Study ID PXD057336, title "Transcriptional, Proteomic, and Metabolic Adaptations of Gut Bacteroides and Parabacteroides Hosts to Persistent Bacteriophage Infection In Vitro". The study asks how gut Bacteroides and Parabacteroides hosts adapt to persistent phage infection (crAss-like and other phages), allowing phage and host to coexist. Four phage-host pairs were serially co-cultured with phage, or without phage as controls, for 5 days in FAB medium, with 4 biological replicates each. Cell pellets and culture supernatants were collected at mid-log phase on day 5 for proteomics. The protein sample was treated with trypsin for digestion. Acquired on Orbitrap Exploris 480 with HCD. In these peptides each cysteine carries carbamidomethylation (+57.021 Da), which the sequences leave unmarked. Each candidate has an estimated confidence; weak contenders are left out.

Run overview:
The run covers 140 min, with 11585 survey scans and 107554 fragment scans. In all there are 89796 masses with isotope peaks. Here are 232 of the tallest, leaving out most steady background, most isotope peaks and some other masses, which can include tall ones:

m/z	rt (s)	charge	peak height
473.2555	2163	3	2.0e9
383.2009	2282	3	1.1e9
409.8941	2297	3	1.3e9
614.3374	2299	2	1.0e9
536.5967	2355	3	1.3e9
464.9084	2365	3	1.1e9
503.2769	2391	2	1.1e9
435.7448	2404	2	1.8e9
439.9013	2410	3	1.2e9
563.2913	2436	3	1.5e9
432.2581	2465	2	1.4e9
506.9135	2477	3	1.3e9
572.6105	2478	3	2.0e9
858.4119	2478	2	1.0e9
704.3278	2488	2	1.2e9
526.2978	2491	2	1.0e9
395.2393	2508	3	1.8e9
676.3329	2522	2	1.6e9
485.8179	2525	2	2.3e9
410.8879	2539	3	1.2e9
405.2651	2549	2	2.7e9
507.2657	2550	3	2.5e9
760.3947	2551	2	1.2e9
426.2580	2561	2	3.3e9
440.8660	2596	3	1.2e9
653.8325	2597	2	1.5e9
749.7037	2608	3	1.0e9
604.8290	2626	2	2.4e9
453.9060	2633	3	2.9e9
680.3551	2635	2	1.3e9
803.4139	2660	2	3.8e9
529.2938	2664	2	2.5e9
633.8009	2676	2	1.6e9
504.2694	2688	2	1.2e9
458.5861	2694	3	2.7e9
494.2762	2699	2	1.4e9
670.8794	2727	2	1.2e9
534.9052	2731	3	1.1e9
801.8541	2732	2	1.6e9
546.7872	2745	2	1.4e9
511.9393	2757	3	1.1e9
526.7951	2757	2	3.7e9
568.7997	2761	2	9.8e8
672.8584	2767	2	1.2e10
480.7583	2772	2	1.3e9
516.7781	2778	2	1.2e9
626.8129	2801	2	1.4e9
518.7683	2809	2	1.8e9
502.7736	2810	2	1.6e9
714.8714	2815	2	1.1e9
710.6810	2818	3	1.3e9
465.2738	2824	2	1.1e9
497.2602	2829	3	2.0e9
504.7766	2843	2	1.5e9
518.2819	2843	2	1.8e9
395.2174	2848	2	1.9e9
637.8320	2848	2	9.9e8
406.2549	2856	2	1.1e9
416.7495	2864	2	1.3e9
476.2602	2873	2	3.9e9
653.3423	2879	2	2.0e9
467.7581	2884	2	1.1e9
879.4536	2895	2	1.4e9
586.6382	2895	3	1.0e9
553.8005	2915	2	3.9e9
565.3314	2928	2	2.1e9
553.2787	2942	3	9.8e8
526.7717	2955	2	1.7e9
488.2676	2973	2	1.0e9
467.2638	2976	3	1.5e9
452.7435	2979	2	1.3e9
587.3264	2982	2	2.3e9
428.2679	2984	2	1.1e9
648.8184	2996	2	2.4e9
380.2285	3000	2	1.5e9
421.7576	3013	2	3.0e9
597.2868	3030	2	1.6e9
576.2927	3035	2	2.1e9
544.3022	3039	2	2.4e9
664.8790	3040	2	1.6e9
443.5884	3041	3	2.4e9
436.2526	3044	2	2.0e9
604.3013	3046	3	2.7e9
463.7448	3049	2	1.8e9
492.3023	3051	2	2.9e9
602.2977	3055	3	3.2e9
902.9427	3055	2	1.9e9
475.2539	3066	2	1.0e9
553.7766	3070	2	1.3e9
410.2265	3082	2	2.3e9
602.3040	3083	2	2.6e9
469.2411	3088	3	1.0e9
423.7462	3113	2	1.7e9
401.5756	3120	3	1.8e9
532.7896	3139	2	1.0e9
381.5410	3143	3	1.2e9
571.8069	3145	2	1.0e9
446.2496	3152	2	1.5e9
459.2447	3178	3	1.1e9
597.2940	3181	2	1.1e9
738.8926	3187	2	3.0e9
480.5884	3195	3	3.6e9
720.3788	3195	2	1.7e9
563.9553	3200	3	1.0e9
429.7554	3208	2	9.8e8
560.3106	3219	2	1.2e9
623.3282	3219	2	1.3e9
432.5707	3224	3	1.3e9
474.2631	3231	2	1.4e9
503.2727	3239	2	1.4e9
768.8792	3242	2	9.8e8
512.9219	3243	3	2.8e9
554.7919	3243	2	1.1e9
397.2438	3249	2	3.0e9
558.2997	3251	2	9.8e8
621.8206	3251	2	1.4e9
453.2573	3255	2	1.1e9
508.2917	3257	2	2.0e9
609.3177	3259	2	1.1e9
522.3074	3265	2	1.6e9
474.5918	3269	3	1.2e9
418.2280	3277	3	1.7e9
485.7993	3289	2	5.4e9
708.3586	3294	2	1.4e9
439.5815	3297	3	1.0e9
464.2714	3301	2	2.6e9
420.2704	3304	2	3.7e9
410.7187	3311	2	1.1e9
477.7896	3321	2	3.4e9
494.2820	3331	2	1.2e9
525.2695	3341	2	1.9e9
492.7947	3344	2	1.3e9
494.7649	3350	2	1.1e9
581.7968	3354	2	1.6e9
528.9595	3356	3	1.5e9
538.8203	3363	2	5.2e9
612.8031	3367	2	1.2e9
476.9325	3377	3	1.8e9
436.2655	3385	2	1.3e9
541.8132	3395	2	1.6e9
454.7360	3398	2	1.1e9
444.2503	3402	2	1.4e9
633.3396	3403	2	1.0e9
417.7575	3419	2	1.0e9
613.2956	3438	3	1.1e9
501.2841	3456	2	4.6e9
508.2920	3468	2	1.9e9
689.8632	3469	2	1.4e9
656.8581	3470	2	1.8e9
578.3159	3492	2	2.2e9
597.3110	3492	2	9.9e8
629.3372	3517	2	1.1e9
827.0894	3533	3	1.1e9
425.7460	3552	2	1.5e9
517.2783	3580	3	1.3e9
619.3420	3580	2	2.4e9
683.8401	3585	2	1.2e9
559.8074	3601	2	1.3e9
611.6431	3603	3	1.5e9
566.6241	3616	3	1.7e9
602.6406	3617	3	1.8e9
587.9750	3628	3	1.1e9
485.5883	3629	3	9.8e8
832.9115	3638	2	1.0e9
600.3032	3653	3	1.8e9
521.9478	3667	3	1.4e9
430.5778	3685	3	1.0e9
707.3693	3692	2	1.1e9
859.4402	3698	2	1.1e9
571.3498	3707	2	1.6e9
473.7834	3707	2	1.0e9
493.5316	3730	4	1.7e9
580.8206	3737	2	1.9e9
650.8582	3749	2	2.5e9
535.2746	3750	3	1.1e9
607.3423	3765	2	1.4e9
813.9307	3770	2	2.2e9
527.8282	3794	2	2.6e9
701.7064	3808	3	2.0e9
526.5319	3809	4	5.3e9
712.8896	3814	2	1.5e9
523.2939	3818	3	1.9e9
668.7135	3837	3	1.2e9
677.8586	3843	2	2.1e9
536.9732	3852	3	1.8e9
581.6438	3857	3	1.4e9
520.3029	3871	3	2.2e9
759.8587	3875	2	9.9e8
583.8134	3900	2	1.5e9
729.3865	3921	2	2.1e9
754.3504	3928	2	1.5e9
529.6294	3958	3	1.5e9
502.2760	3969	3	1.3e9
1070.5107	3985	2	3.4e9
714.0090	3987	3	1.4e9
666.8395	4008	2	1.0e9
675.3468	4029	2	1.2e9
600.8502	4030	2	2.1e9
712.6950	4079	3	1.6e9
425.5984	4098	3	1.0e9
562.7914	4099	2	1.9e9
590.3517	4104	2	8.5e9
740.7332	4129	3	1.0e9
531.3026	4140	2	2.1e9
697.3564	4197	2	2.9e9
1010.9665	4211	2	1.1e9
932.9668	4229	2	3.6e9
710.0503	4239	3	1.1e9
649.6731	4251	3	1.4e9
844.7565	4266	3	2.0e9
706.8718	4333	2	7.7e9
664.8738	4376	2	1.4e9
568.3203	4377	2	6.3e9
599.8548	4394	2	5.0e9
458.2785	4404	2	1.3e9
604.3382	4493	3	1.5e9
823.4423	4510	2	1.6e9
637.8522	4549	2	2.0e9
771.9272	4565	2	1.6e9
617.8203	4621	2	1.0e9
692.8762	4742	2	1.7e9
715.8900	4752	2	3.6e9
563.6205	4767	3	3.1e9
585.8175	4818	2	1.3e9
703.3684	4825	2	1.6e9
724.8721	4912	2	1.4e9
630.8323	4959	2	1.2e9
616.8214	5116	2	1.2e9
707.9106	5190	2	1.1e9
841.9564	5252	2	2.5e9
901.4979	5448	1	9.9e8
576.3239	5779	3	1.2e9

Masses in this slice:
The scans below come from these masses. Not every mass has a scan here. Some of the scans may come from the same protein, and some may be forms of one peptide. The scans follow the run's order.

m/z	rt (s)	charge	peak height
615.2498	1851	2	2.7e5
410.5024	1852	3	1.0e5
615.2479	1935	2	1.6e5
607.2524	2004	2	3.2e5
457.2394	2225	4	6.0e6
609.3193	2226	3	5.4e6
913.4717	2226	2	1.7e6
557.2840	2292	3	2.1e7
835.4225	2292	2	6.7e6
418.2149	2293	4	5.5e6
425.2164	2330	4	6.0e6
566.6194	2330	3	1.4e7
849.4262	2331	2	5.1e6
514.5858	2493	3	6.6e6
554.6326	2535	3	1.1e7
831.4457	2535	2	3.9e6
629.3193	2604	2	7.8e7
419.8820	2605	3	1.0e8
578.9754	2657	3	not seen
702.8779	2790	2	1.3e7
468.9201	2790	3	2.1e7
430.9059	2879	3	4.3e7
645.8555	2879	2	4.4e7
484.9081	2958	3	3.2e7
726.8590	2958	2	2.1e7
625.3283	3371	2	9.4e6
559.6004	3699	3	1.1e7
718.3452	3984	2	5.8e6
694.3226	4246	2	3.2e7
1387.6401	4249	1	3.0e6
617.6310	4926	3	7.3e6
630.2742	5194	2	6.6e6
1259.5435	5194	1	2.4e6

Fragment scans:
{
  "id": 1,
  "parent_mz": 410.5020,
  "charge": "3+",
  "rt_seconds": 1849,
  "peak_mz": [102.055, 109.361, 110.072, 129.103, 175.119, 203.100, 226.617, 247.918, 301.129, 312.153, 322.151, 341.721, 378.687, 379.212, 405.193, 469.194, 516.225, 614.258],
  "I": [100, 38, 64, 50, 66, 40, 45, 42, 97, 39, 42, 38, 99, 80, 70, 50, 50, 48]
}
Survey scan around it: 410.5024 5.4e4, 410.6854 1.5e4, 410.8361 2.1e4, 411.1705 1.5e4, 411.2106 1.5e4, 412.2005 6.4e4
Explained peaks: {"102.055": "E immonium", "110.072": "H immonium", "175.119": "y1", "301.129": "b2", "322.151": "y2", "405.193": "y3-CH4SO", "469.194": "y3", "614.258": "b5-H2O"}
Possible peptides:
  YHTETEM(ox)M(ox)R | 99%

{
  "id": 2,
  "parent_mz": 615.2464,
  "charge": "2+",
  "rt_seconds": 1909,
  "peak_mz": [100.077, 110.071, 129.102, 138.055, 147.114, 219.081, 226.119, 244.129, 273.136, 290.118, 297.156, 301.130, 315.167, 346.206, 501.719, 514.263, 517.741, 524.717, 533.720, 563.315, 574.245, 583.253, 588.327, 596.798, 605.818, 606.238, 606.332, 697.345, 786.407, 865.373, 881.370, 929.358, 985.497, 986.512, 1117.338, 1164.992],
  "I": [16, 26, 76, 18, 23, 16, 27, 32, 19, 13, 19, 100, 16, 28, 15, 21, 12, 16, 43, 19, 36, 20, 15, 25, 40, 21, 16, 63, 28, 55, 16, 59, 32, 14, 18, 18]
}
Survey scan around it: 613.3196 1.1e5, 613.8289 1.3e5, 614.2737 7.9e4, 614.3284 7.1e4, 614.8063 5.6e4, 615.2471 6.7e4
Explained peaks: {"110.071": "H immonium", "273.136": "a2", "301.130": "b2", "501.719": "y8-CH4SO^2+", "524.717": "y8-H2O^2+", "533.720": "y8^2+", "583.253": "p-CH4SO^2+", "606.238": "p-H2O^2+", "865.373": "y7-CH4SO", "929.358": "y7"}
Possible peptides:
  YHTETEM(ox)M(ox)R | 90%

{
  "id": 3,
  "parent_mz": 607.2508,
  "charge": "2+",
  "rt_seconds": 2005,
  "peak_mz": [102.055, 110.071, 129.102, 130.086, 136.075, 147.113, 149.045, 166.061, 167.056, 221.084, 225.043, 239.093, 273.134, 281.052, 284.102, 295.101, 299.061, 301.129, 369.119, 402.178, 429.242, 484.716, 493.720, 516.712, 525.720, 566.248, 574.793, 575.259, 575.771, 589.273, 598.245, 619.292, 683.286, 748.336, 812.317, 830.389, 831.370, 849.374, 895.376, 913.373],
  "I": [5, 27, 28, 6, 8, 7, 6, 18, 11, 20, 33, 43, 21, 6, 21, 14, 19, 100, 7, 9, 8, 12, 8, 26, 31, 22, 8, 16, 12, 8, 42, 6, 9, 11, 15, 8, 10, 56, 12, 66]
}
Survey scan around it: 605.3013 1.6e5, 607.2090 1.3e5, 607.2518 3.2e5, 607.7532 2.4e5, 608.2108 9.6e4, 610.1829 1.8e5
Against scan 2, the neutral mass is about 15.99 Da lighter. Shared peaks include scan 2's b2. Moved by the same mass, divided by the ion's charge: scan 2's y7 to 913.373, y8^2+ to 525.720.
Explained peaks: {"102.055": "E immonium", "110.071": "H immonium", "136.075": "Y immonium", "273.134": "a2", "301.129": "b2", "402.178": "b3", "493.720": "y8-CH4SO^2+", "516.712": "y8-H2O^2+", "525.720": "y8^2+", "598.245": "p-H2O^2+", "683.286": "y5", "812.317": "y6", "849.374": "y7-CH4SO", "895.376": "y7-H2O", "913.373": "y7"}
Possible peptides:
  YHTETEM(ox)MR | 50%
  YHTETEMM(ox)R | 50%
These differ only in where the modification sits.

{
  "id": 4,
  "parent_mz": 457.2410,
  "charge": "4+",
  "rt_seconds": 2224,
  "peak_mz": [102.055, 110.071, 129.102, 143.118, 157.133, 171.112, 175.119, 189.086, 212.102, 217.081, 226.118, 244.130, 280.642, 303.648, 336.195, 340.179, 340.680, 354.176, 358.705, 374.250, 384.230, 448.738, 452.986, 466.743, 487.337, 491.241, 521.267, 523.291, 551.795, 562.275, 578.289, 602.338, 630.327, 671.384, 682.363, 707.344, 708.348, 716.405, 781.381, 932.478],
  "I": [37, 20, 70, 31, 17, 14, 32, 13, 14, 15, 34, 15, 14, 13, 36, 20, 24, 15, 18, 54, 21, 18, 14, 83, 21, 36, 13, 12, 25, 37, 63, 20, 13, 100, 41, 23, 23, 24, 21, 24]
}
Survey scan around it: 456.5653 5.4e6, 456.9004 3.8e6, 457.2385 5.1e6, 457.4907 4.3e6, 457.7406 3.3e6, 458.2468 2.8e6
Explained peaks: {"102.055": "E immonium", "110.071": "H immonium", "175.119": "y1", "303.648": "b5-NH3^2+", "358.705": "y6^2+", "374.250": "y3", "452.986": "p-NH3^4+", "466.743": "y8^2+", "487.337": "y4", "551.795": "y10^2+", "716.405": "y6", "781.381": "b7", "932.478": "y8"}
Possible peptides:
  KVHEETGISENDIAKR | 90%

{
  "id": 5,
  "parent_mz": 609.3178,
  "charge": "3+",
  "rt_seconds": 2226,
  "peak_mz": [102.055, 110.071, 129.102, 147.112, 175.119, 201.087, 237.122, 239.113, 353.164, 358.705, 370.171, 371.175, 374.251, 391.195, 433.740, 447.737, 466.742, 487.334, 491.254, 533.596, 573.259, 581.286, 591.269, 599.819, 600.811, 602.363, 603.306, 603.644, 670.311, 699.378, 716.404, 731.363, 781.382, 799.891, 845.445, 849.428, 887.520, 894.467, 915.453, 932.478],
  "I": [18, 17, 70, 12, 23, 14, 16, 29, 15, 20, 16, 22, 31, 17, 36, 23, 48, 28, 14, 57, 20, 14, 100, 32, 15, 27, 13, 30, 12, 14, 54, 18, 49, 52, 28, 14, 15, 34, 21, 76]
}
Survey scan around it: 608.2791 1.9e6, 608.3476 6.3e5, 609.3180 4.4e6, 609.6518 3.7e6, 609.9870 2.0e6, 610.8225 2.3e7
Same neutral mass as scan 4, at another charge and at about the same time. Shared peaks include scan 4's b7, y1, y3, y4, y6, y6^2+, y8 and y8^2+.
Explained peaks: {"102.055": "E immonium", "110.071": "H immonium", "175.119": "y1", "358.705": "y6^2+", "374.251": "y3", "391.195": "b7^2+", "447.737": "b8^2+", "466.742": "y8^2+", "487.334": "y4", "491.254": "b9^2+", "533.596": "y14^3+", "602.363": "y5", "603.644": "p-NH3^3+", "670.311": "b12^2+", "699.378": "y6-NH3", "716.404": "y6", "731.363": "y13^2+", "781.382": "b7", "799.891": "y14^2+", "845.445": "y7", "849.428": "y15^2+", "894.467": "b8", "915.453": "y8-NH3", "932.478": "y8"}
Possible peptides:
  KVHEETGISENDIAKR | 99%

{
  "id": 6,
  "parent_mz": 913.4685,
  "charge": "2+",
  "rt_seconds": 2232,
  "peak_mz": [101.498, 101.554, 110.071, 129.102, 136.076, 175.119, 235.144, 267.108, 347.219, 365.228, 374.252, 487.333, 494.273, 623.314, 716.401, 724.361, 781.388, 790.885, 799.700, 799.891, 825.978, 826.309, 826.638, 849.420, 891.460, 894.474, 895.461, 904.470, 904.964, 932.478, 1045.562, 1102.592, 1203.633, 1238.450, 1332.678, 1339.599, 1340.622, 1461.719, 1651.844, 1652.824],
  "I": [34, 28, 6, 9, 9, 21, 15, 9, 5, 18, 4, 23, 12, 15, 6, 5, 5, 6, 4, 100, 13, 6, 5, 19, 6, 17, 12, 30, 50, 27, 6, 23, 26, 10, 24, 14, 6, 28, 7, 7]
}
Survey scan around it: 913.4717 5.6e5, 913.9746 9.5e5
The same neutral mass as scan 5, in a different charge state and at about the same time. Recurring here: scan 5's b8, y1, y3, y4, y6, y8, y14^2+ and y15^2+.
Explained peaks: {"110.071": "H immonium", "175.119": "y1", "267.108": "int(HE)", "347.219": "b3-H2O", "365.228": "b3", "374.252": "y3", "487.333": "y4", "494.273": "b4", "623.314": "b5", "716.401": "y6", "724.361": "b6", "781.388": "b7", "790.885": "y14-H2O^2+", "799.891": "y14^2+", "849.420": "y15^2+", "894.474": "b8", "904.470": "p-H2O^2+", "904.964": "p-NH3^2+", "932.478": "y8", "1045.562": "y9", "1102.592": "y10", "1203.633": "y11", "1332.678": "y12", "1339.599": "b12", "1461.719": "y13", "1651.844": "b15"}
Possible peptides:
  KVHEETGISENDIAKR | 99%

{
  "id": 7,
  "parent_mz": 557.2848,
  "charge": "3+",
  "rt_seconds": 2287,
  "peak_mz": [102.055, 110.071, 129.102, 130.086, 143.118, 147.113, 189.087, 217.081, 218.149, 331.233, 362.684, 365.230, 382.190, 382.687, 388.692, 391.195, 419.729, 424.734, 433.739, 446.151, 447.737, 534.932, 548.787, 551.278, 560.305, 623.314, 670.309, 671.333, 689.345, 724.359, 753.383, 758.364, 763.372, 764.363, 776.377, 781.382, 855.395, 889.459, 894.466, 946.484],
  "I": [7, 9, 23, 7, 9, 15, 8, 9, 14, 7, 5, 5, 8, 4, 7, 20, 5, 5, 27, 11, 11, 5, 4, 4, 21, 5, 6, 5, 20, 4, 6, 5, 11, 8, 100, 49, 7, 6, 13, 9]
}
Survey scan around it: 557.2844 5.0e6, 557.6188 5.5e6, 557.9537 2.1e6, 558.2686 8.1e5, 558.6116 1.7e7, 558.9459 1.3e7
Relative to scan 6, this peptide measures about 156.09 Da lighter. The peaks in common include scan 6's b3, b5, b6, b7 and b8. Moved by the same mass: scan 6's y4 to 331.233 (y3 here), y6 to 560.305 (y5 here), y8 to 776.377 (y7 here), y9 to 889.459 (y8 here), y10 to 946.484 (y9 here).
Explained peaks: {"102.055": "E immonium", "110.071": "H immonium", "129.102": "y1-H2O", "130.086": "y1-NH3", "147.113": "y1", "189.087": "int(SE-CO)", "217.081": "int(SE)", "218.149": "y2", "331.233": "y3", "362.684": "b6^2+", "365.230": "b3", "382.190": "b7-H2O^2+", "388.692": "y7^2+", "391.195": "b7^2+", "446.151": "int(SEND)", "447.737": "b8^2+", "551.278": "p-H2O^3+", "560.305": "y5", "623.314": "b5", "670.309": "b12^2+", "671.333": "y6-H2O", "689.345": "y6", "724.359": "b6", "753.383": "a7", "758.364": "y7-H2O", "763.372": "b7-H2O", "764.363": "b7-NH3", "776.377": "y7", "781.382": "b7", "889.459": "y8", "894.466": "b8", "946.484": "y9"}
Possible peptides:
  KVHEETGISENDIAK | 99%

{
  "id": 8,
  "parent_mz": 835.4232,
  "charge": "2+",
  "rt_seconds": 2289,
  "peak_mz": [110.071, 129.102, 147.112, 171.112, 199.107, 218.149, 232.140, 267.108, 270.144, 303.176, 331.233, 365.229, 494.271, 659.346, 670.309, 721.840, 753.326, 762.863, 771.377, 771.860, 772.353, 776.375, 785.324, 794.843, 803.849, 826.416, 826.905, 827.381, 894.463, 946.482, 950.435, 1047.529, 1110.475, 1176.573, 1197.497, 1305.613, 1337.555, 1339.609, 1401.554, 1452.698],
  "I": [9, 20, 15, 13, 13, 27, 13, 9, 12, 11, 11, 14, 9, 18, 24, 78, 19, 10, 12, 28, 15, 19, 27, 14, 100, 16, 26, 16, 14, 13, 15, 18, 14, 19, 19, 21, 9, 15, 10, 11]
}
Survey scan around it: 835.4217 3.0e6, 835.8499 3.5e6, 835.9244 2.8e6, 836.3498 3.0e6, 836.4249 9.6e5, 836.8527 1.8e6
Same neutral mass as scan 7, at another charge and at about the same time. Shared peaks include that scan's b3, b8, b12^2+, y1, y2, y3, y7 and y9.
Explained peaks: {"110.071": "H immonium", "129.102": "y1-H2O", "147.112": "y1", "171.112": "int(GI)", "218.149": "y2", "267.108": "int(HE)", "331.233": "y3", "365.229": "b3", "494.271": "b4", "670.309": "b12^2+", "721.840": "y13^2+", "762.863": "y14-NH3^2+", "771.377": "y14^2+", "776.375": "y7", "826.416": "p-H2O^2+", "826.905": "p-NH3^2+", "894.463": "b8", "946.482": "y9", "1047.529": "y10", "1176.573": "y11", "1305.613": "y12", "1339.609": "b12", "1452.698": "b13"}
Possible peptides:
  KVHEETGISENDIAK | 99%
Another precursor seems to contribute: TPAGM(ox)SCGSM(ox)GPTTAGR (2+), giving b2 199.107, y2 232.140, b3 270.144, y3 303.176, y7 659.346, y10 950.435, y12 1197.497, y14 1401.554

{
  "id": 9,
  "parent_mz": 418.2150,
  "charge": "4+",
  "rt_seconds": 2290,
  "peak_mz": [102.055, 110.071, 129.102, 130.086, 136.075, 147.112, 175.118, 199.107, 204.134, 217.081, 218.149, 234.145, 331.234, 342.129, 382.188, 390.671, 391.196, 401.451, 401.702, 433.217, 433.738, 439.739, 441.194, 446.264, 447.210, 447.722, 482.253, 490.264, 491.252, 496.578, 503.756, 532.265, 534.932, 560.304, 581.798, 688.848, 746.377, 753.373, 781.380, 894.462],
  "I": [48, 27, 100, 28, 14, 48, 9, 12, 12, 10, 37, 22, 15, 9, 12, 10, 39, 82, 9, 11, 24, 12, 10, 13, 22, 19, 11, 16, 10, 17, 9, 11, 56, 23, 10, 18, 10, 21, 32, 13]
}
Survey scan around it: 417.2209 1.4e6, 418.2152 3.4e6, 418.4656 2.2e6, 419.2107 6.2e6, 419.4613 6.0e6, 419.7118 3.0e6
The same neutral mass as scan 8, in a different charge state and at about the same time. Recurring here: scan 8's b8, y1, y2 and y3.
Explained peaks: {"102.055": "E immonium", "110.071": "H immonium", "129.102": "y1-H2O", "130.086": "y1-NH3", "147.112": "y1", "218.149": "y2", "331.234": "y3", "382.188": "b7-H2O^2+", "391.196": "b7^2+", "446.264": "y4", "447.210": "b12^3+", "482.253": "b9-H2O^2+", "491.252": "b9^2+", "560.304": "y5", "753.373": "b14-H2O^2+", "781.380": "b7", "894.462": "b8"}
Possible peptides:
  KVHEETGISENDIAK | 99%

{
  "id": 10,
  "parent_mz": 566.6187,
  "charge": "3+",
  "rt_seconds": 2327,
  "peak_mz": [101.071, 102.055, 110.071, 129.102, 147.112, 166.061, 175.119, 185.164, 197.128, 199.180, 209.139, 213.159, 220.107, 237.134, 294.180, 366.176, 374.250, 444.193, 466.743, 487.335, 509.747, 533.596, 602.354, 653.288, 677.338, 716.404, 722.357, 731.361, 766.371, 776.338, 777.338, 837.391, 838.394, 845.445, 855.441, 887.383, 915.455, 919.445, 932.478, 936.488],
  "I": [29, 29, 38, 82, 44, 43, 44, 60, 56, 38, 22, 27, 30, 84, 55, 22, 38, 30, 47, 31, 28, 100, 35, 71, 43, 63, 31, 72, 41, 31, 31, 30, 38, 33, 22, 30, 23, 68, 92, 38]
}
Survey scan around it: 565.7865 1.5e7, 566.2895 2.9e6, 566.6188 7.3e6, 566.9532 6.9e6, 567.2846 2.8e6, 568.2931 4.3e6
Against scan 6, this peptide measures about 128.09 Da lighter. Shared peaks include that scan's y1, y3, y4, y6 and y8. Moved by the same mass: scan 6's b3 to 237.134 (b2 here), b4 to 366.176 (b3 here), b7 to 653.288 (b6 here), b8 to 766.371 (b7 here).
Explained peaks: {"102.055": "E immonium", "110.071": "H immonium", "175.119": "y1", "209.139": "a2", "237.134": "b2", "366.176": "b3", "374.250": "y3", "466.743": "y8^2+", "487.335": "y4", "533.596": "y14^3+", "653.288": "b6", "716.404": "y6", "722.357": "y13-H2O^2+", "731.361": "y13^2+", "766.371": "b7", "845.445": "y7", "915.455": "y8-NH3", "932.478": "y8"}
Possible peptides:
  VHEETGISENDIAKR | 99%

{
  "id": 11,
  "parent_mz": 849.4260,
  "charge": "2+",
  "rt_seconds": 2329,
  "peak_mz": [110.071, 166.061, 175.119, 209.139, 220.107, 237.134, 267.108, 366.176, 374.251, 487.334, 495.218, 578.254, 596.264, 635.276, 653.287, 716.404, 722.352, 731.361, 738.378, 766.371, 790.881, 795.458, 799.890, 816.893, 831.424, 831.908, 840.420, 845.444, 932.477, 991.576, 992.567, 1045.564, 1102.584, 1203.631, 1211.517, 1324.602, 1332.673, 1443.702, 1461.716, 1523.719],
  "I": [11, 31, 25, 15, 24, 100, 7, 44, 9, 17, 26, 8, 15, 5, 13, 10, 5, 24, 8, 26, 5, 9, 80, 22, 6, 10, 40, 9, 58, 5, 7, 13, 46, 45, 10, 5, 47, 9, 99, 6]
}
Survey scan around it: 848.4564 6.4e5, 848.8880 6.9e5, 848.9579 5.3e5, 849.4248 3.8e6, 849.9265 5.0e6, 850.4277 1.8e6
Same neutral mass as scan 10, at another charge and at about the same time. Recurring here: scan 10's b7, y1, y3, y4, y6, y7, y8 and y13^2+.
Explained peaks: {"110.071": "H immonium", "175.119": "y1", "209.139": "a2", "237.134": "b2", "267.108": "int(HE)", "366.176": "b3", "374.251": "y3", "487.334": "y4", "495.218": "b4", "578.254": "b5-H2O", "596.264": "b5", "635.276": "b6-H2O", "653.287": "b6", "716.404": "y6", "722.352": "y13-H2O^2+", "731.361": "y13^2+", "738.378": "a7", "766.371": "b7", "790.881": "y14-H2O^2+", "799.890": "y14^2+", "840.420": "p-H2O^2+", "845.444": "y7", "932.477": "y8", "1045.564": "y9", "1102.584": "y10", "1203.631": "y11", "1211.517": "b11", "1324.602": "b12", "1332.673": "y12", "1443.702": "y13-H2O", "1461.716": "y13", "1523.719": "b14"}
Possible peptides:
  VHEETGISENDIAKR | 99%

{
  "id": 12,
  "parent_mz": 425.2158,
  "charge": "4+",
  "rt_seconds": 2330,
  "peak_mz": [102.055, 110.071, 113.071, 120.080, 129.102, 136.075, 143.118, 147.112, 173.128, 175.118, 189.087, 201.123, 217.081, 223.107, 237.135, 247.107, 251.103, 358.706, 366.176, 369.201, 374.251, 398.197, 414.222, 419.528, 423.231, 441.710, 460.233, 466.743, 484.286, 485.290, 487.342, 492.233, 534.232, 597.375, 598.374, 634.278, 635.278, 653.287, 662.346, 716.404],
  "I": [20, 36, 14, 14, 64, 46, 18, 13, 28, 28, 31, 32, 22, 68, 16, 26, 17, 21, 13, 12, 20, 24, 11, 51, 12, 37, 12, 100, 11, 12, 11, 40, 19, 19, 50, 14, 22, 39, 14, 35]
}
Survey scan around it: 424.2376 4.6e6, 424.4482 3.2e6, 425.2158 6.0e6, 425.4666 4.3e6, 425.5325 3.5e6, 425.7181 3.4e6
Same neutral mass as scan 10, at another charge and at about the same time. The peaks in common include that scan's b2, b3, b6, y1, y3, y6 and y8^2+.
Explained peaks: {"102.055": "E immonium", "110.071": "H immonium", "175.118": "y1", "237.135": "b2", "358.706": "y6^2+", "366.176": "b3", "374.251": "y3", "414.222": "y7-H2O^2+", "423.231": "y7^2+", "466.743": "y8^2+", "635.278": "b6-H2O", "653.287": "b6", "716.404": "y6"}
Possible peptides:
  VHEETGISENDIAKR | 99%

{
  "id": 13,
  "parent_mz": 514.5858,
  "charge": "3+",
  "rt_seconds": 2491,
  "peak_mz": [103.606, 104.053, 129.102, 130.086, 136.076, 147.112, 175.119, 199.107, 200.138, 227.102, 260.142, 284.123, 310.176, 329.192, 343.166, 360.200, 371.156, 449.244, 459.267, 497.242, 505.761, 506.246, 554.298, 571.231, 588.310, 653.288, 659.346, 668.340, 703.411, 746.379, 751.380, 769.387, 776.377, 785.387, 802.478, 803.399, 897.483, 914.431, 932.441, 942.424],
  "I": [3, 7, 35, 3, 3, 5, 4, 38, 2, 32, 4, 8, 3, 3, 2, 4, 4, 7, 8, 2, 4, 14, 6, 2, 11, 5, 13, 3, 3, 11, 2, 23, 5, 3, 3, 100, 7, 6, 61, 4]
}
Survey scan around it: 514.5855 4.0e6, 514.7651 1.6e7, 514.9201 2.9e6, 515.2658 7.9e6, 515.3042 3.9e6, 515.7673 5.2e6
Compared with scan 7, this peptide measures about 128.10 Da lighter. Shared peaks include scan 7's y1 and y7. Shifted by that mass: scan 7's b7 to 653.288 (b6 here).
Explained peaks: {"129.102": "y1-H2O", "130.086": "y1-NH3", "147.112": "y1", "200.138": "y2-H2O", "653.288": "b6", "776.377": "y7"}
Possible peptides:
  VHEETGISENDIAK | 60%
  none of these | 40%
Another precursor seems to contribute: MKTNPFYK (2+), giving b2 260.142, y2 310.176, y4 554.298, y5 668.340, y6 769.387, y7 897.483

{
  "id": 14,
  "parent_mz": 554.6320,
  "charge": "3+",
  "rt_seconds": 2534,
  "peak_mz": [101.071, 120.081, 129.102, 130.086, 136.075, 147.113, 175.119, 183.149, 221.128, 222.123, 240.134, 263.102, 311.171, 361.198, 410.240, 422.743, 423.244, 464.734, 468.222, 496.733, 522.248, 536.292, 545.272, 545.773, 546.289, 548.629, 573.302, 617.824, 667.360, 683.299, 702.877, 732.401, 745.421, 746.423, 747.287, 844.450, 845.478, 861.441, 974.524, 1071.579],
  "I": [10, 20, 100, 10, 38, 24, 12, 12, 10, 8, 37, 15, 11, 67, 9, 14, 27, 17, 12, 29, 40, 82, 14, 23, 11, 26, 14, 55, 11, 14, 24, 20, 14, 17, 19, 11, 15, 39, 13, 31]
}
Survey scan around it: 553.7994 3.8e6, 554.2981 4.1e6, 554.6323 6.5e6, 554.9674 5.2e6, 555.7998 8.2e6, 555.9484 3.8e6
Explained peaks: {"129.102": "y1-H2O", "130.086": "y1-NH3", "136.075": "Y immonium", "147.113": "y1", "240.134": "b2-H2O", "311.171": "b3-H2O", "410.240": "b4-H2O", "536.292": "y9^2+", "548.629": "p-H2O^3+", "573.302": "b5-H2O", "617.824": "y10^2+", "667.360": "y11^2+", "702.877": "y12^2+", "732.401": "y6", "861.441": "y7", "974.524": "y8", "1071.579": "y9"}
Possible peptides:
  EKAVYPIESVRENK | 99%

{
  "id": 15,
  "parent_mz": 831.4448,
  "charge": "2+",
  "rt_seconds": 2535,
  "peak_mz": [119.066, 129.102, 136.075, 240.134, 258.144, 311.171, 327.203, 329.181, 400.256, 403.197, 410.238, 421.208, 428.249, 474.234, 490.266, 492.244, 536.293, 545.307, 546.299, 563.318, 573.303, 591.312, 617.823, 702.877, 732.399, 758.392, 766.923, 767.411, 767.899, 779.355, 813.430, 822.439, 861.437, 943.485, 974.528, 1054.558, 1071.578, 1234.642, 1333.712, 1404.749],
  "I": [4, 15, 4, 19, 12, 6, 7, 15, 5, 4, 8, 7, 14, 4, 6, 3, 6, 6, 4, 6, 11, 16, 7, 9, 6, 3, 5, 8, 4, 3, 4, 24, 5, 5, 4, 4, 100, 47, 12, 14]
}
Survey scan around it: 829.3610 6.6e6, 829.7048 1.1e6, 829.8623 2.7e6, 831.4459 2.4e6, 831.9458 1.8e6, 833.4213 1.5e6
The same neutral mass as scan 14, at another charge and at about the same time. Recurring here: scan 14's y6, y7, y8, y9, y9^2+, y10^2+ and y12^2+.
Explained peaks: {"129.102": "y1-H2O", "136.075": "Y immonium", "240.134": "b2-H2O", "258.144": "b2", "311.171": "b3-H2O", "329.181": "b3", "400.256": "a4", "410.238": "b4-H2O", "428.249": "b4", "536.293": "y9^2+", "546.299": "y4", "563.318": "a5", "573.303": "b5-H2O", "591.312": "b5", "617.823": "y10^2+", "702.877": "y12^2+", "732.399": "y6", "758.392": "b13^2+", "766.923": "y13^2+", "822.439": "p-H2O^2+", "861.437": "y7", "974.528": "y8", "1054.558": "y9-NH3", "1071.578": "y9", "1234.642": "y10", "1333.712": "y11", "1404.749": "y12"}
Possible peptides:
  EKAVYPIESVRENK | 99%

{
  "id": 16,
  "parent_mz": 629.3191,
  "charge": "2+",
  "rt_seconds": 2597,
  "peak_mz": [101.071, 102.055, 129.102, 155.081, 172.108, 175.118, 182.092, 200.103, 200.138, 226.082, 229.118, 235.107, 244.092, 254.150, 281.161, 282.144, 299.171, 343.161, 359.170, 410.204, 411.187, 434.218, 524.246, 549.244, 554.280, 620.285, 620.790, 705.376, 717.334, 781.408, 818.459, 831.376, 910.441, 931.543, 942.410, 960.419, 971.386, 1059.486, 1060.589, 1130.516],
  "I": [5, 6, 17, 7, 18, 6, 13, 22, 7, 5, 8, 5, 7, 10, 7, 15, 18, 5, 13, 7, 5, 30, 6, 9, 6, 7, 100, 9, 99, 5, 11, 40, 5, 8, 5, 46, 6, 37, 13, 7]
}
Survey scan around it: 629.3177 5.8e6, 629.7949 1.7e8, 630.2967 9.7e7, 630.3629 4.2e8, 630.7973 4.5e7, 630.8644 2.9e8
Explained peaks: {"101.071": "Q immonium", "102.055": "E immonium", "175.118": "y1", "235.107": "b2", "554.280": "y5", "781.408": "y7", "910.441": "y8"}
Possible peptides:
  AYLENIGQGHR | 90%
Another precursor seems to contribute: QAVENPADGAMR (2+), giving b2 200.103, b3 299.171, y4 434.218, y5 549.244, y6 620.285, y7 717.334, y8 831.376, y9 960.419, y10 1059.486

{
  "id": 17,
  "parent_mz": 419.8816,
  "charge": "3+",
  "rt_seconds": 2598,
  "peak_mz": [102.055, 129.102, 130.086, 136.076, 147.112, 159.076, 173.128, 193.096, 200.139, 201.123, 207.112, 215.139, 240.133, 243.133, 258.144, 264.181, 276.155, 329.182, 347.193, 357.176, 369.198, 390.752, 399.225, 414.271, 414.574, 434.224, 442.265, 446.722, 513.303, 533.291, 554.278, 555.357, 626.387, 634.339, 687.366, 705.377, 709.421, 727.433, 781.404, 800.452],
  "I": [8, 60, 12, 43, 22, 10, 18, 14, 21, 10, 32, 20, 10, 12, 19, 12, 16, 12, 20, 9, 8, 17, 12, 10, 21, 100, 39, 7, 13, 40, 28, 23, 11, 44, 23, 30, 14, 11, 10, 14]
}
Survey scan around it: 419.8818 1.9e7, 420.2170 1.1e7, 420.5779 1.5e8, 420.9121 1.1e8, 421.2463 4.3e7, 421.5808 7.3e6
Explained peaks: {"102.055": "E immonium", "136.076": "Y immonium", "207.112": "a2", "369.198": "y3", "446.722": "y8-H2O^2+", "554.278": "y5", "781.404": "y7"}
Possible peptides:
  AYLENIGQGHR | 90%
Another precursor seems to contribute: AKEIIATVSAEK (3+), giving y1 147.112, b2 200.139, y2 276.155, b3 329.182, y3 347.193, y4 434.224, b4 442.265, y5 533.291, b6 626.387, y6 634.339, y7 705.377, b7 727.433

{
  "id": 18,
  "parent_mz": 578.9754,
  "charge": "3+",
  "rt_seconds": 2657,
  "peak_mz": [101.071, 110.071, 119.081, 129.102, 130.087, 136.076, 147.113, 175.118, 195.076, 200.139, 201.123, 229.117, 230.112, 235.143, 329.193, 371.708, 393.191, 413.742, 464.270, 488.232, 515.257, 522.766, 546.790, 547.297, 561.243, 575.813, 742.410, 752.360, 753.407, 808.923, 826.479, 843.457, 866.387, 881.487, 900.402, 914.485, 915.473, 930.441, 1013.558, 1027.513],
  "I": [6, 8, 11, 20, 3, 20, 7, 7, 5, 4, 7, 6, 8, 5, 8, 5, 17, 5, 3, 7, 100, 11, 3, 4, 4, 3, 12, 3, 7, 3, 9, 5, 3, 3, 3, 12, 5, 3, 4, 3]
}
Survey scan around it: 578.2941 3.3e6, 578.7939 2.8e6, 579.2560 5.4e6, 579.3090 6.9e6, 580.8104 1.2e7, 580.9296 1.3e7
Explained peaks: {"101.071": "Q immonium", "110.071": "H immonium", "129.102": "y1-H2O", "130.087": "y1-NH3", "147.113": "y1", "230.112": "b2", "371.708": "y6^2+", "575.813": "y10^2+", "742.410": "y6", "753.407": "y13^2+", "808.923": "y14-NH3^2+", "843.457": "y7", "914.485": "y8", "1013.558": "y9"}
Possible peptides:
  TQNLQHVATPQEQLK | 99%

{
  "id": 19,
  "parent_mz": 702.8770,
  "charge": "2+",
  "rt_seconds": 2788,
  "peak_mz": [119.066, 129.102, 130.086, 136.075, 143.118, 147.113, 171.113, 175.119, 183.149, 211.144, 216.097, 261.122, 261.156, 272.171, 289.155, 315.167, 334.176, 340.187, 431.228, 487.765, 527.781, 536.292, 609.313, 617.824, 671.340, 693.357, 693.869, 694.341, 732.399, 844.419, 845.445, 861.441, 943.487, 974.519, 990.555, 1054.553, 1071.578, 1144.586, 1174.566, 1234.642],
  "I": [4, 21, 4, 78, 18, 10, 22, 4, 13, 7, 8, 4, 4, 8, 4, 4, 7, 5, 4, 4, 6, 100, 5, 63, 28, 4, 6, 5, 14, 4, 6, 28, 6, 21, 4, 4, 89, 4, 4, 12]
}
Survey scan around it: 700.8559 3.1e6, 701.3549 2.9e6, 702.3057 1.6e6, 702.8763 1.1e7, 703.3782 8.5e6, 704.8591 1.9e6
Against scan 14, this peptide measures about 257.13 Da lighter. Recurring here: scan 14's y1, y6, y7, y8, y9, y9^2+ and y10^2+.
Explained peaks: {"129.102": "y1-H2O", "130.086": "y1-NH3", "136.075": "Y immonium", "143.118": "a2", "147.113": "y1", "171.113": "b2", "183.149": "int(PI-CO)", "211.144": "int(PI)", "261.122": "int(YP)", "261.156": "y2", "334.176": "b3", "340.187": "int(PIE)", "431.228": "b4", "487.765": "y8^2+", "527.781": "y9-NH3^2+", "536.292": "y9^2+", "609.313": "y10-NH3^2+", "617.824": "y10^2+", "693.869": "p-H2O^2+", "732.399": "y6", "844.419": "y7-NH3", "861.441": "y7", "974.519": "y8", "1054.553": "y9-NH3", "1071.578": "y9", "1234.642": "y10"}
Possible peptides:
  AVYPIESVRENK | 99%

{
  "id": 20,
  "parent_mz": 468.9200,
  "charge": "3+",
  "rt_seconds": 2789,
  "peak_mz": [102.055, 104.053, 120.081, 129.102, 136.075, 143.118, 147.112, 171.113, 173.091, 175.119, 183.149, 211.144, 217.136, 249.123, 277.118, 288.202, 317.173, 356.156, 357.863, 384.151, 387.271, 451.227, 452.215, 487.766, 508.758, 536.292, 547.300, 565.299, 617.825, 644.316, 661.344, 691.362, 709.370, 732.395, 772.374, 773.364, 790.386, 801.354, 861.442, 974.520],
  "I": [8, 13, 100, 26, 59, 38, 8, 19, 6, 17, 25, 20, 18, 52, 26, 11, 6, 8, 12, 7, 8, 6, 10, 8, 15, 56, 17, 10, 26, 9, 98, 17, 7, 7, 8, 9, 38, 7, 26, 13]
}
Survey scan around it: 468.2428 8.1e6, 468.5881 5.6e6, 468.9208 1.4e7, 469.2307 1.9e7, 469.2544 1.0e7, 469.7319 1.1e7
The same neutral mass as scan 19, at another charge and at about the same time. Shared peaks include that scan's b2, y1, y6, y7, y8, y8^2+, y9^2+ and y10^2+.
Explained peaks: {"102.055": "E immonium", "129.102": "y1-H2O", "136.075": "Y immonium", "143.118": "a2", "147.112": "y1", "171.113": "b2", "357.863": "y9^3+", "487.766": "y8^2+", "536.292": "y9^2+", "617.825": "y10^2+", "732.395": "y6", "861.442": "y7", "974.520": "y8"}
Possible peptides:
  AVYPIESVRENK | 99%
Another precursor seems to contribute: FENCVIR (2+), giving y1 175.119, b2 277.118, y2 288.202, y3 387.271, y4 547.300, y5 661.344, y6 790.386

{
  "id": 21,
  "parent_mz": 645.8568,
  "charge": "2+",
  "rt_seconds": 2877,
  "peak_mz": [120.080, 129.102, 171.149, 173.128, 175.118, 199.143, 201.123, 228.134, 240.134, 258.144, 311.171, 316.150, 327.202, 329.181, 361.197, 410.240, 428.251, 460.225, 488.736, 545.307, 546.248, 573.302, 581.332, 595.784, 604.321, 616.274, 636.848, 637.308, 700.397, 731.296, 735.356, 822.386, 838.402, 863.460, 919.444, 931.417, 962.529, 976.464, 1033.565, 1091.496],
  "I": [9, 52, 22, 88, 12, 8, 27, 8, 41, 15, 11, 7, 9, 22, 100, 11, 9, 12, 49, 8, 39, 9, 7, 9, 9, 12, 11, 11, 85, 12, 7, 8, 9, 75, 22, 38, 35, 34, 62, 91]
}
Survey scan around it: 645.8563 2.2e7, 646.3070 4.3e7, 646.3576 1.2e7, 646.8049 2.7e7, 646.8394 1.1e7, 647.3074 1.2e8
Compared with scan 15, this peptide measures about 371.18 Da lighter. The peaks in common include that scan's b2, b3 and b4. Moved by the same mass: scan 15's y4 to 175.118 (y1 here), y9 to 700.397 (y6 here), y10 to 863.460 (y7 here), y11 to 962.529 (y8 here), y12 to 1033.565 (y9 here).
Explained peaks: {"175.118": "y1", "240.134": "b2-H2O", "258.144": "b2", "311.171": "b3-H2O", "316.150": "int(ESV)", "329.181": "b3", "410.240": "b4-H2O", "428.251": "b4", "573.302": "b5-H2O", "581.332": "y10^2+", "636.848": "p-H2O^2+", "700.397": "y6", "863.460": "y7", "962.529": "y8", "1033.565": "y9"}
Possible peptides:
  EKAVYPIESVR | 99%

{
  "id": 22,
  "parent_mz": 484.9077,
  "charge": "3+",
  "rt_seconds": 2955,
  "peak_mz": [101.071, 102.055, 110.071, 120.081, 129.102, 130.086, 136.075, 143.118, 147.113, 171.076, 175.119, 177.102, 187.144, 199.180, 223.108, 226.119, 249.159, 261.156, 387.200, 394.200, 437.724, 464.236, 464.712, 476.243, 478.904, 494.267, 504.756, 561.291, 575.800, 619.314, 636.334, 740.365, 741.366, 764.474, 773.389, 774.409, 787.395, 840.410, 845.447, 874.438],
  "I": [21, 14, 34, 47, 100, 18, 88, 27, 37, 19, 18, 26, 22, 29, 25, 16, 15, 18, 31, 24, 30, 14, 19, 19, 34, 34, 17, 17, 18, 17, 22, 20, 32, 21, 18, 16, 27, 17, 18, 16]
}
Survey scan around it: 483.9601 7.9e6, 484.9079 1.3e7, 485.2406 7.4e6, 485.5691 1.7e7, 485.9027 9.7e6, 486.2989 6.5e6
Explained peaks: {"101.071": "a1", "102.055": "E immonium", "110.071": "H immonium", "120.081": "F immonium", "129.102": "y1-H2O", "130.086": "y1-NH3", "136.075": "Y immonium", "147.113": "y1", "261.156": "y2", "387.200": "y6^2+", "437.724": "y7^2+", "464.712": "b8-H2O^2+", "478.904": "p-H2O^3+", "494.267": "y8^2+", "575.800": "y9^2+", "619.314": "y10^2+", "636.334": "y5", "773.389": "y6", "874.438": "y7"}
Possible peptides:
  QSSYLTHEVFNK | 99%

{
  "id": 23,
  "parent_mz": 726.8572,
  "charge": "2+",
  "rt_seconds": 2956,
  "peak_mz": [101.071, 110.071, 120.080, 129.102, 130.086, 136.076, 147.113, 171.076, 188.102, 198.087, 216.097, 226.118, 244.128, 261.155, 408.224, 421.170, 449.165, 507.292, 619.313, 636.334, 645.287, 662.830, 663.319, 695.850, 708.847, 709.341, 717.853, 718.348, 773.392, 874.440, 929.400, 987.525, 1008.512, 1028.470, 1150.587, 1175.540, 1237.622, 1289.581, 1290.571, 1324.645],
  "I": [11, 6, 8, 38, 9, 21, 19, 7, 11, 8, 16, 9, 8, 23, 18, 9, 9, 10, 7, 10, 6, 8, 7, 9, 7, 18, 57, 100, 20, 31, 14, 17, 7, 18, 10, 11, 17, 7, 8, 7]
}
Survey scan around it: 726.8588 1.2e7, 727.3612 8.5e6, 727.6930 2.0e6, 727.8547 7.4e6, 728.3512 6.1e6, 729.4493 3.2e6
Same neutral mass as scan 22, in a different charge state and at about the same time. Shared peaks include scan 22's y1, y2, y5, y6, y7 and y10^2+.
Explained peaks: {"101.071": "a1", "110.071": "H immonium", "120.080": "F immonium", "129.102": "y1-H2O", "130.086": "y1-NH3", "136.076": "Y immonium", "147.113": "y1", "188.102": "a2", "198.087": "b2-H2O", "216.097": "b2", "244.128": "y2-NH3", "261.155": "y2", "408.224": "y3", "449.165": "b4-NH3", "507.292": "y4", "619.313": "y10^2+", "636.334": "y5", "645.287": "b11-NH3^2+", "662.830": "y11^2+", "717.853": "p-H2O^2+", "718.348": "p-NH3^2+", "773.392": "y6", "874.440": "y7", "929.400": "b8-NH3", "987.525": "y8", "1028.470": "b9-NH3", "1150.587": "y9", "1175.540": "b10-NH3", "1237.622": "y10", "1289.581": "b11-NH3", "1324.645": "y11"}
Possible peptides:
  QSSYLTHEVFNK | 99%

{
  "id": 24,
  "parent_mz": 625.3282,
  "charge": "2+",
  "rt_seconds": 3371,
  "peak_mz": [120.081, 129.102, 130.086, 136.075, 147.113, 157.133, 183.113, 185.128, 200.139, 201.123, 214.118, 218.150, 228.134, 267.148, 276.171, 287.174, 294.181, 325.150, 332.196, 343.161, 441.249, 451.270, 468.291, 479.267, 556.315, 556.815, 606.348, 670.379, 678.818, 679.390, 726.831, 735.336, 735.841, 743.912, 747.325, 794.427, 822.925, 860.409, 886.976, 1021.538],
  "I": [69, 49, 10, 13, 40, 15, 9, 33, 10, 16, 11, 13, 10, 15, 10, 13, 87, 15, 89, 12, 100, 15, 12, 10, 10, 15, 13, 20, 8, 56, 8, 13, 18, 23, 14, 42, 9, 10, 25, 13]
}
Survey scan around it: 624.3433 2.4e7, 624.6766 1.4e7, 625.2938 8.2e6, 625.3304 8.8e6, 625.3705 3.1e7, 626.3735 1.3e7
Explained peaks: {"129.102": "y1-H2O", "130.086": "y1-NH3", "147.113": "y1", "200.139": "a3", "228.134": "b3", "325.150": "b4-H2O", "343.161": "b4", "679.390": "y5"}
Possible peptides:
  AGVDIDM(ox)TKRK | 99%

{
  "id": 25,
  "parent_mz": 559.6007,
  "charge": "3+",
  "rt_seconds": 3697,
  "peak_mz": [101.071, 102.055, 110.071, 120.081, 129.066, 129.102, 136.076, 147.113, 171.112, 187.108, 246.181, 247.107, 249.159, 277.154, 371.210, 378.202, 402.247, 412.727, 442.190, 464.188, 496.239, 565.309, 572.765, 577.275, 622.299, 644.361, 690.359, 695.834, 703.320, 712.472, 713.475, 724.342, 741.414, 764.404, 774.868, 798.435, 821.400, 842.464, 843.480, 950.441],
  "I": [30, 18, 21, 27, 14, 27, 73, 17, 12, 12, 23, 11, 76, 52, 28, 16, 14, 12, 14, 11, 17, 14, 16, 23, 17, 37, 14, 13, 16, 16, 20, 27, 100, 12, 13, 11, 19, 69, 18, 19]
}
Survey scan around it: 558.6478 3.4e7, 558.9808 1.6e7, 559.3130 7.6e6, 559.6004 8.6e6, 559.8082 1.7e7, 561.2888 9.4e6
Explained peaks: {"101.071": "a2", "102.055": "E immonium", "110.071": "H immonium", "120.081": "F immonium", "129.066": "b2", "464.188": "y3", "572.765": "y9^2+", "577.275": "y4", "622.299": "y10^2+", "690.359": "y5", "695.834": "y11^2+", "724.342": "y12^2+", "774.868": "y13^2+", "821.400": "y6", "950.441": "y7"}
Possible peptides:
  GATGFVGHEMILECR | 99%
Another precursor seems to contribute: YLTPPSVDVK (2+), giving y1 147.113, y2 246.181, b2 277.154, b3 378.202, y6 644.361, y7 741.414, y8 842.464

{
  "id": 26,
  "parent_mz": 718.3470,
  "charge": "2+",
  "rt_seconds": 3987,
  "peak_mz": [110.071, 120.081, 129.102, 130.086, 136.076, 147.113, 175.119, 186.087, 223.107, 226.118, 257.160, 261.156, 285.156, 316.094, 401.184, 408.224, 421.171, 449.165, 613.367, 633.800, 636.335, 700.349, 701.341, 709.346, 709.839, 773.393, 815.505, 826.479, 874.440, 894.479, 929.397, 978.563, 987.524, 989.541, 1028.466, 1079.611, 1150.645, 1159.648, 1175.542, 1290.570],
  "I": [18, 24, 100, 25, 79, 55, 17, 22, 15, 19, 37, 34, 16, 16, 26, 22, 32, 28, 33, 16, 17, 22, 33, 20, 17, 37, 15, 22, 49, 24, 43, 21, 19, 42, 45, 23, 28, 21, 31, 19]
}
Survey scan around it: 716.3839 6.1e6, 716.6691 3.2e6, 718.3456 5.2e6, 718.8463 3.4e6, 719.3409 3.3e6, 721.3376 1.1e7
Against scan 23, this peptide measures about 17.02 Da lighter. Shared peaks include that scan's y1, y2, y3, y5, y6, y7 and y8.
Explained peaks: {"110.071": "H immonium", "120.081": "F immonium", "129.102": "y1-H2O", "130.086": "y1-NH3", "136.076": "Y immonium", "147.113": "y1", "261.156": "y2", "408.224": "y3", "421.171": "a4", "449.165": "b4", "636.335": "y5", "709.346": "p-H2O^2+", "773.393": "y6", "874.440": "y7", "929.397": "b8", "987.524": "y8", "1028.466": "b9", "1175.542": "b10"}
Possible peptides:
  (pyro)-QSSYLTHEVFNK | 99%
Another precursor seems to contribute: EM(ox)GIYNVGGPGVVK (2+), giving y7 613.367, y9 826.479, y10 989.541, y12 1159.648

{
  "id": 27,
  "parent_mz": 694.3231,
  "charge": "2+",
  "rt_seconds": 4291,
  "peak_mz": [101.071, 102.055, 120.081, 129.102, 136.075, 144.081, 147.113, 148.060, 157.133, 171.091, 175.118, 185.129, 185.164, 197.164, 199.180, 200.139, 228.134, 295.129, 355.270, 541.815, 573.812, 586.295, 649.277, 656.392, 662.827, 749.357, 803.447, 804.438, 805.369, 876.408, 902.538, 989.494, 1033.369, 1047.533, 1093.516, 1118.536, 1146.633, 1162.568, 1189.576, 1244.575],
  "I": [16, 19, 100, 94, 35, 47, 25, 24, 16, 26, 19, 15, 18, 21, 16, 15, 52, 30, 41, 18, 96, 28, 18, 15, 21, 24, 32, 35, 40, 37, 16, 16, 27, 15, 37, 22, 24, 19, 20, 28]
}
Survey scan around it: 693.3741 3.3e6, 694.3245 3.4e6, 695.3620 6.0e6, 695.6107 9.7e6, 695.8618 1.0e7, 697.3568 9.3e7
Explained peaks: {"102.055": "E immonium", "120.081": "F immonium", "136.075": "Y immonium", "148.060": "y1", "295.129": "y2", "355.270": "b3", "1033.369": "y8", "1093.516": "b9"}
Possible peptides:
  KLLPTCYGCFE | 90%

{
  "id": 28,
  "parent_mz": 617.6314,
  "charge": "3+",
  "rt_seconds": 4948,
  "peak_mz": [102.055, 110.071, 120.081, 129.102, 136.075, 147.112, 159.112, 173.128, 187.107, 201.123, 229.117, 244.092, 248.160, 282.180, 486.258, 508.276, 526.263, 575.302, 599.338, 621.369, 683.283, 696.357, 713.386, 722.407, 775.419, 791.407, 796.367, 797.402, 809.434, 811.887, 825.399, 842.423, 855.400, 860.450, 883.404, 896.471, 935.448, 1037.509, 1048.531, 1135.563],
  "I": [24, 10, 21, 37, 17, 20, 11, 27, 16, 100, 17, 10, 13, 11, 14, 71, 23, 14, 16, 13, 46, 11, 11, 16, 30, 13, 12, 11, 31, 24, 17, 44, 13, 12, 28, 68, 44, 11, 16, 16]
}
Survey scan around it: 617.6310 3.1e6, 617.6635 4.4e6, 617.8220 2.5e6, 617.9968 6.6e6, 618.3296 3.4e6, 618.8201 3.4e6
Explained peaks: {"110.071": "H immonium", "129.102": "y1-H2O", "147.112": "y1", "201.123": "a2", "229.117": "b2", "683.283": "y6", "796.367": "y7", "811.887": "y15^2+", "855.400": "b8", "883.404": "y8", "1037.509": "b10-H2O"}
Possible peptides:
  DISLAHSMISLGSCTMK | 90%
Another precursor seems to contribute: DKEILNELSSTLPYTK (3+), giving y2 248.160, b4 486.258, y4 508.276, b5 599.338, b6 713.386, y6 722.407, y7 809.434, b7 842.423, y8 896.471

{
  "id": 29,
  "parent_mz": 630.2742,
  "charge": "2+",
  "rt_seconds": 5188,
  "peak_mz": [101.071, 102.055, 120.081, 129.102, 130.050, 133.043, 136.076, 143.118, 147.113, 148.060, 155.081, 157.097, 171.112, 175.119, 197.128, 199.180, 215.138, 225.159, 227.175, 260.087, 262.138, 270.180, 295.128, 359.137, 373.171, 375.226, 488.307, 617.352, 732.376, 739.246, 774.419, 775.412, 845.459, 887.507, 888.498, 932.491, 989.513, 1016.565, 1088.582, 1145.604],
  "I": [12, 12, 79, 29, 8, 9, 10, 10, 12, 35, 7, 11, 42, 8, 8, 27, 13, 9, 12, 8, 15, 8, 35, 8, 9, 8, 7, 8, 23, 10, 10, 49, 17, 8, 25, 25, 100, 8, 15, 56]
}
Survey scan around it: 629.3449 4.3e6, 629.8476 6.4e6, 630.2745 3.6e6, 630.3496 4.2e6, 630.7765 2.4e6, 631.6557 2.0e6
Against scan 27, the neutral mass is about 128.10 Da lighter. Recurring here: that scan's y1 and y2. Moved by the same mass: that scan's b3 to 227.175 (b2 here).
Explained peaks: {"102.055": "E immonium", "120.081": "F immonium", "130.050": "y1-H2O", "133.043": "C(cam) immonium", "136.076": "Y immonium", "148.060": "y1", "199.180": "a2", "227.175": "b2", "295.128": "y2", "359.137": "int(PTC)"}
Possible peptides:
  LLPTCYGCFE | 90%
Another precursor seems to contribute: IGVGSLDELIDK (2+), giving y1 147.113, b2 171.112, y2 262.138, b3 270.180, y3 375.226, y4 488.307, y5 617.352, y6 732.376, y7 845.459, y8 932.491, y9 989.513, y10 1088.582, y11 1145.604

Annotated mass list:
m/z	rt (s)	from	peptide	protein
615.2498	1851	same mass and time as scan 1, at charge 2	YHTETEM(ox)M(ox)R	gcvP
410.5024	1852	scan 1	YHTETEM(ox)M(ox)R	gcvP
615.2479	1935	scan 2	YHTETEM(ox)M(ox)R	gcvP
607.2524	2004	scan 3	YHTETEM(ox)MR (site uncertain)	gcvP
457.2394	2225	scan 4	KVHEETGISENDIAKR	gcvP
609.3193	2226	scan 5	KVHEETGISENDIAKR	gcvP
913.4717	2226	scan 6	KVHEETGISENDIAKR	gcvP
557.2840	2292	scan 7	KVHEETGISENDIAK	gcvP
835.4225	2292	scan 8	KVHEETGISENDIAK	gcvP
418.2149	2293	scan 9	KVHEETGISENDIAK	gcvP
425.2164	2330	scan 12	VHEETGISENDIAKR	gcvP
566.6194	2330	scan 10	VHEETGISENDIAKR	gcvP
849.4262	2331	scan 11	VHEETGISENDIAKR	gcvP
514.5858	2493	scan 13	VHEETGISENDIAK (uncertain)	gcvP, if the peptide is right
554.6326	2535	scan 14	EKAVYPIESVRENK	gcvP
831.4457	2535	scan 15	EKAVYPIESVRENK	gcvP
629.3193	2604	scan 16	AYLENIGQGHR	gcvP
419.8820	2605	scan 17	AYLENIGQGHR	gcvP
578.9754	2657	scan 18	TQNLQHVATPQEQLK	Uncharacterized protein (A0AB37M5C7)
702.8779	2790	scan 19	AVYPIESVRENK	gcvP
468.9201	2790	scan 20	AVYPIESVRENK	gcvP
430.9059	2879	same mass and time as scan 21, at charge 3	EKAVYPIESVR	gcvP
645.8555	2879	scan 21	EKAVYPIESVR	gcvP
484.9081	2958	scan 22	QSSYLTHEVFNK	gcvP
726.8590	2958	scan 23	QSSYLTHEVFNK	gcvP
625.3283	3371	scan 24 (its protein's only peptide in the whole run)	AGVDIDM(ox)TKRK	DNA Pol III Epsilon Chain (Q8A811) (rests on one peptide)
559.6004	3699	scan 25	GATGFVGHEMILECR	gcvP
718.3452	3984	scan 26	(pyro)-QSSYLTHEVFNK	gcvP
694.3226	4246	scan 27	KLLPTCYGCFE	gcvP
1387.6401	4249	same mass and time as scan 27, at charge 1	KLLPTCYGCFE	gcvP
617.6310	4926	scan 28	DISLAHSMISLGSCTMK	gcvP
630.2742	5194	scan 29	LLPTCYGCFE	gcvP
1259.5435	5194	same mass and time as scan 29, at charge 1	LLPTCYGCFE	gcvP

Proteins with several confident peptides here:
- Scans 1, 2, 3, 4, 5, 6, 7, 8, 9, 10, 11, 12, 14, 15, 16, 17, 19, 20, 21, 22, 23, 25, 26, 27, 28 and 29: 13 peptides of Glycine dehydrogenase (decarboxylating) (gcvP, A0A6N2SGA2, Bacteroides intestinalis). These scans cover residues 466-486, 495-511, 581-591, 797-827, 910-923 and 939-949 of its 949 residues. Scan 13 may belong here too.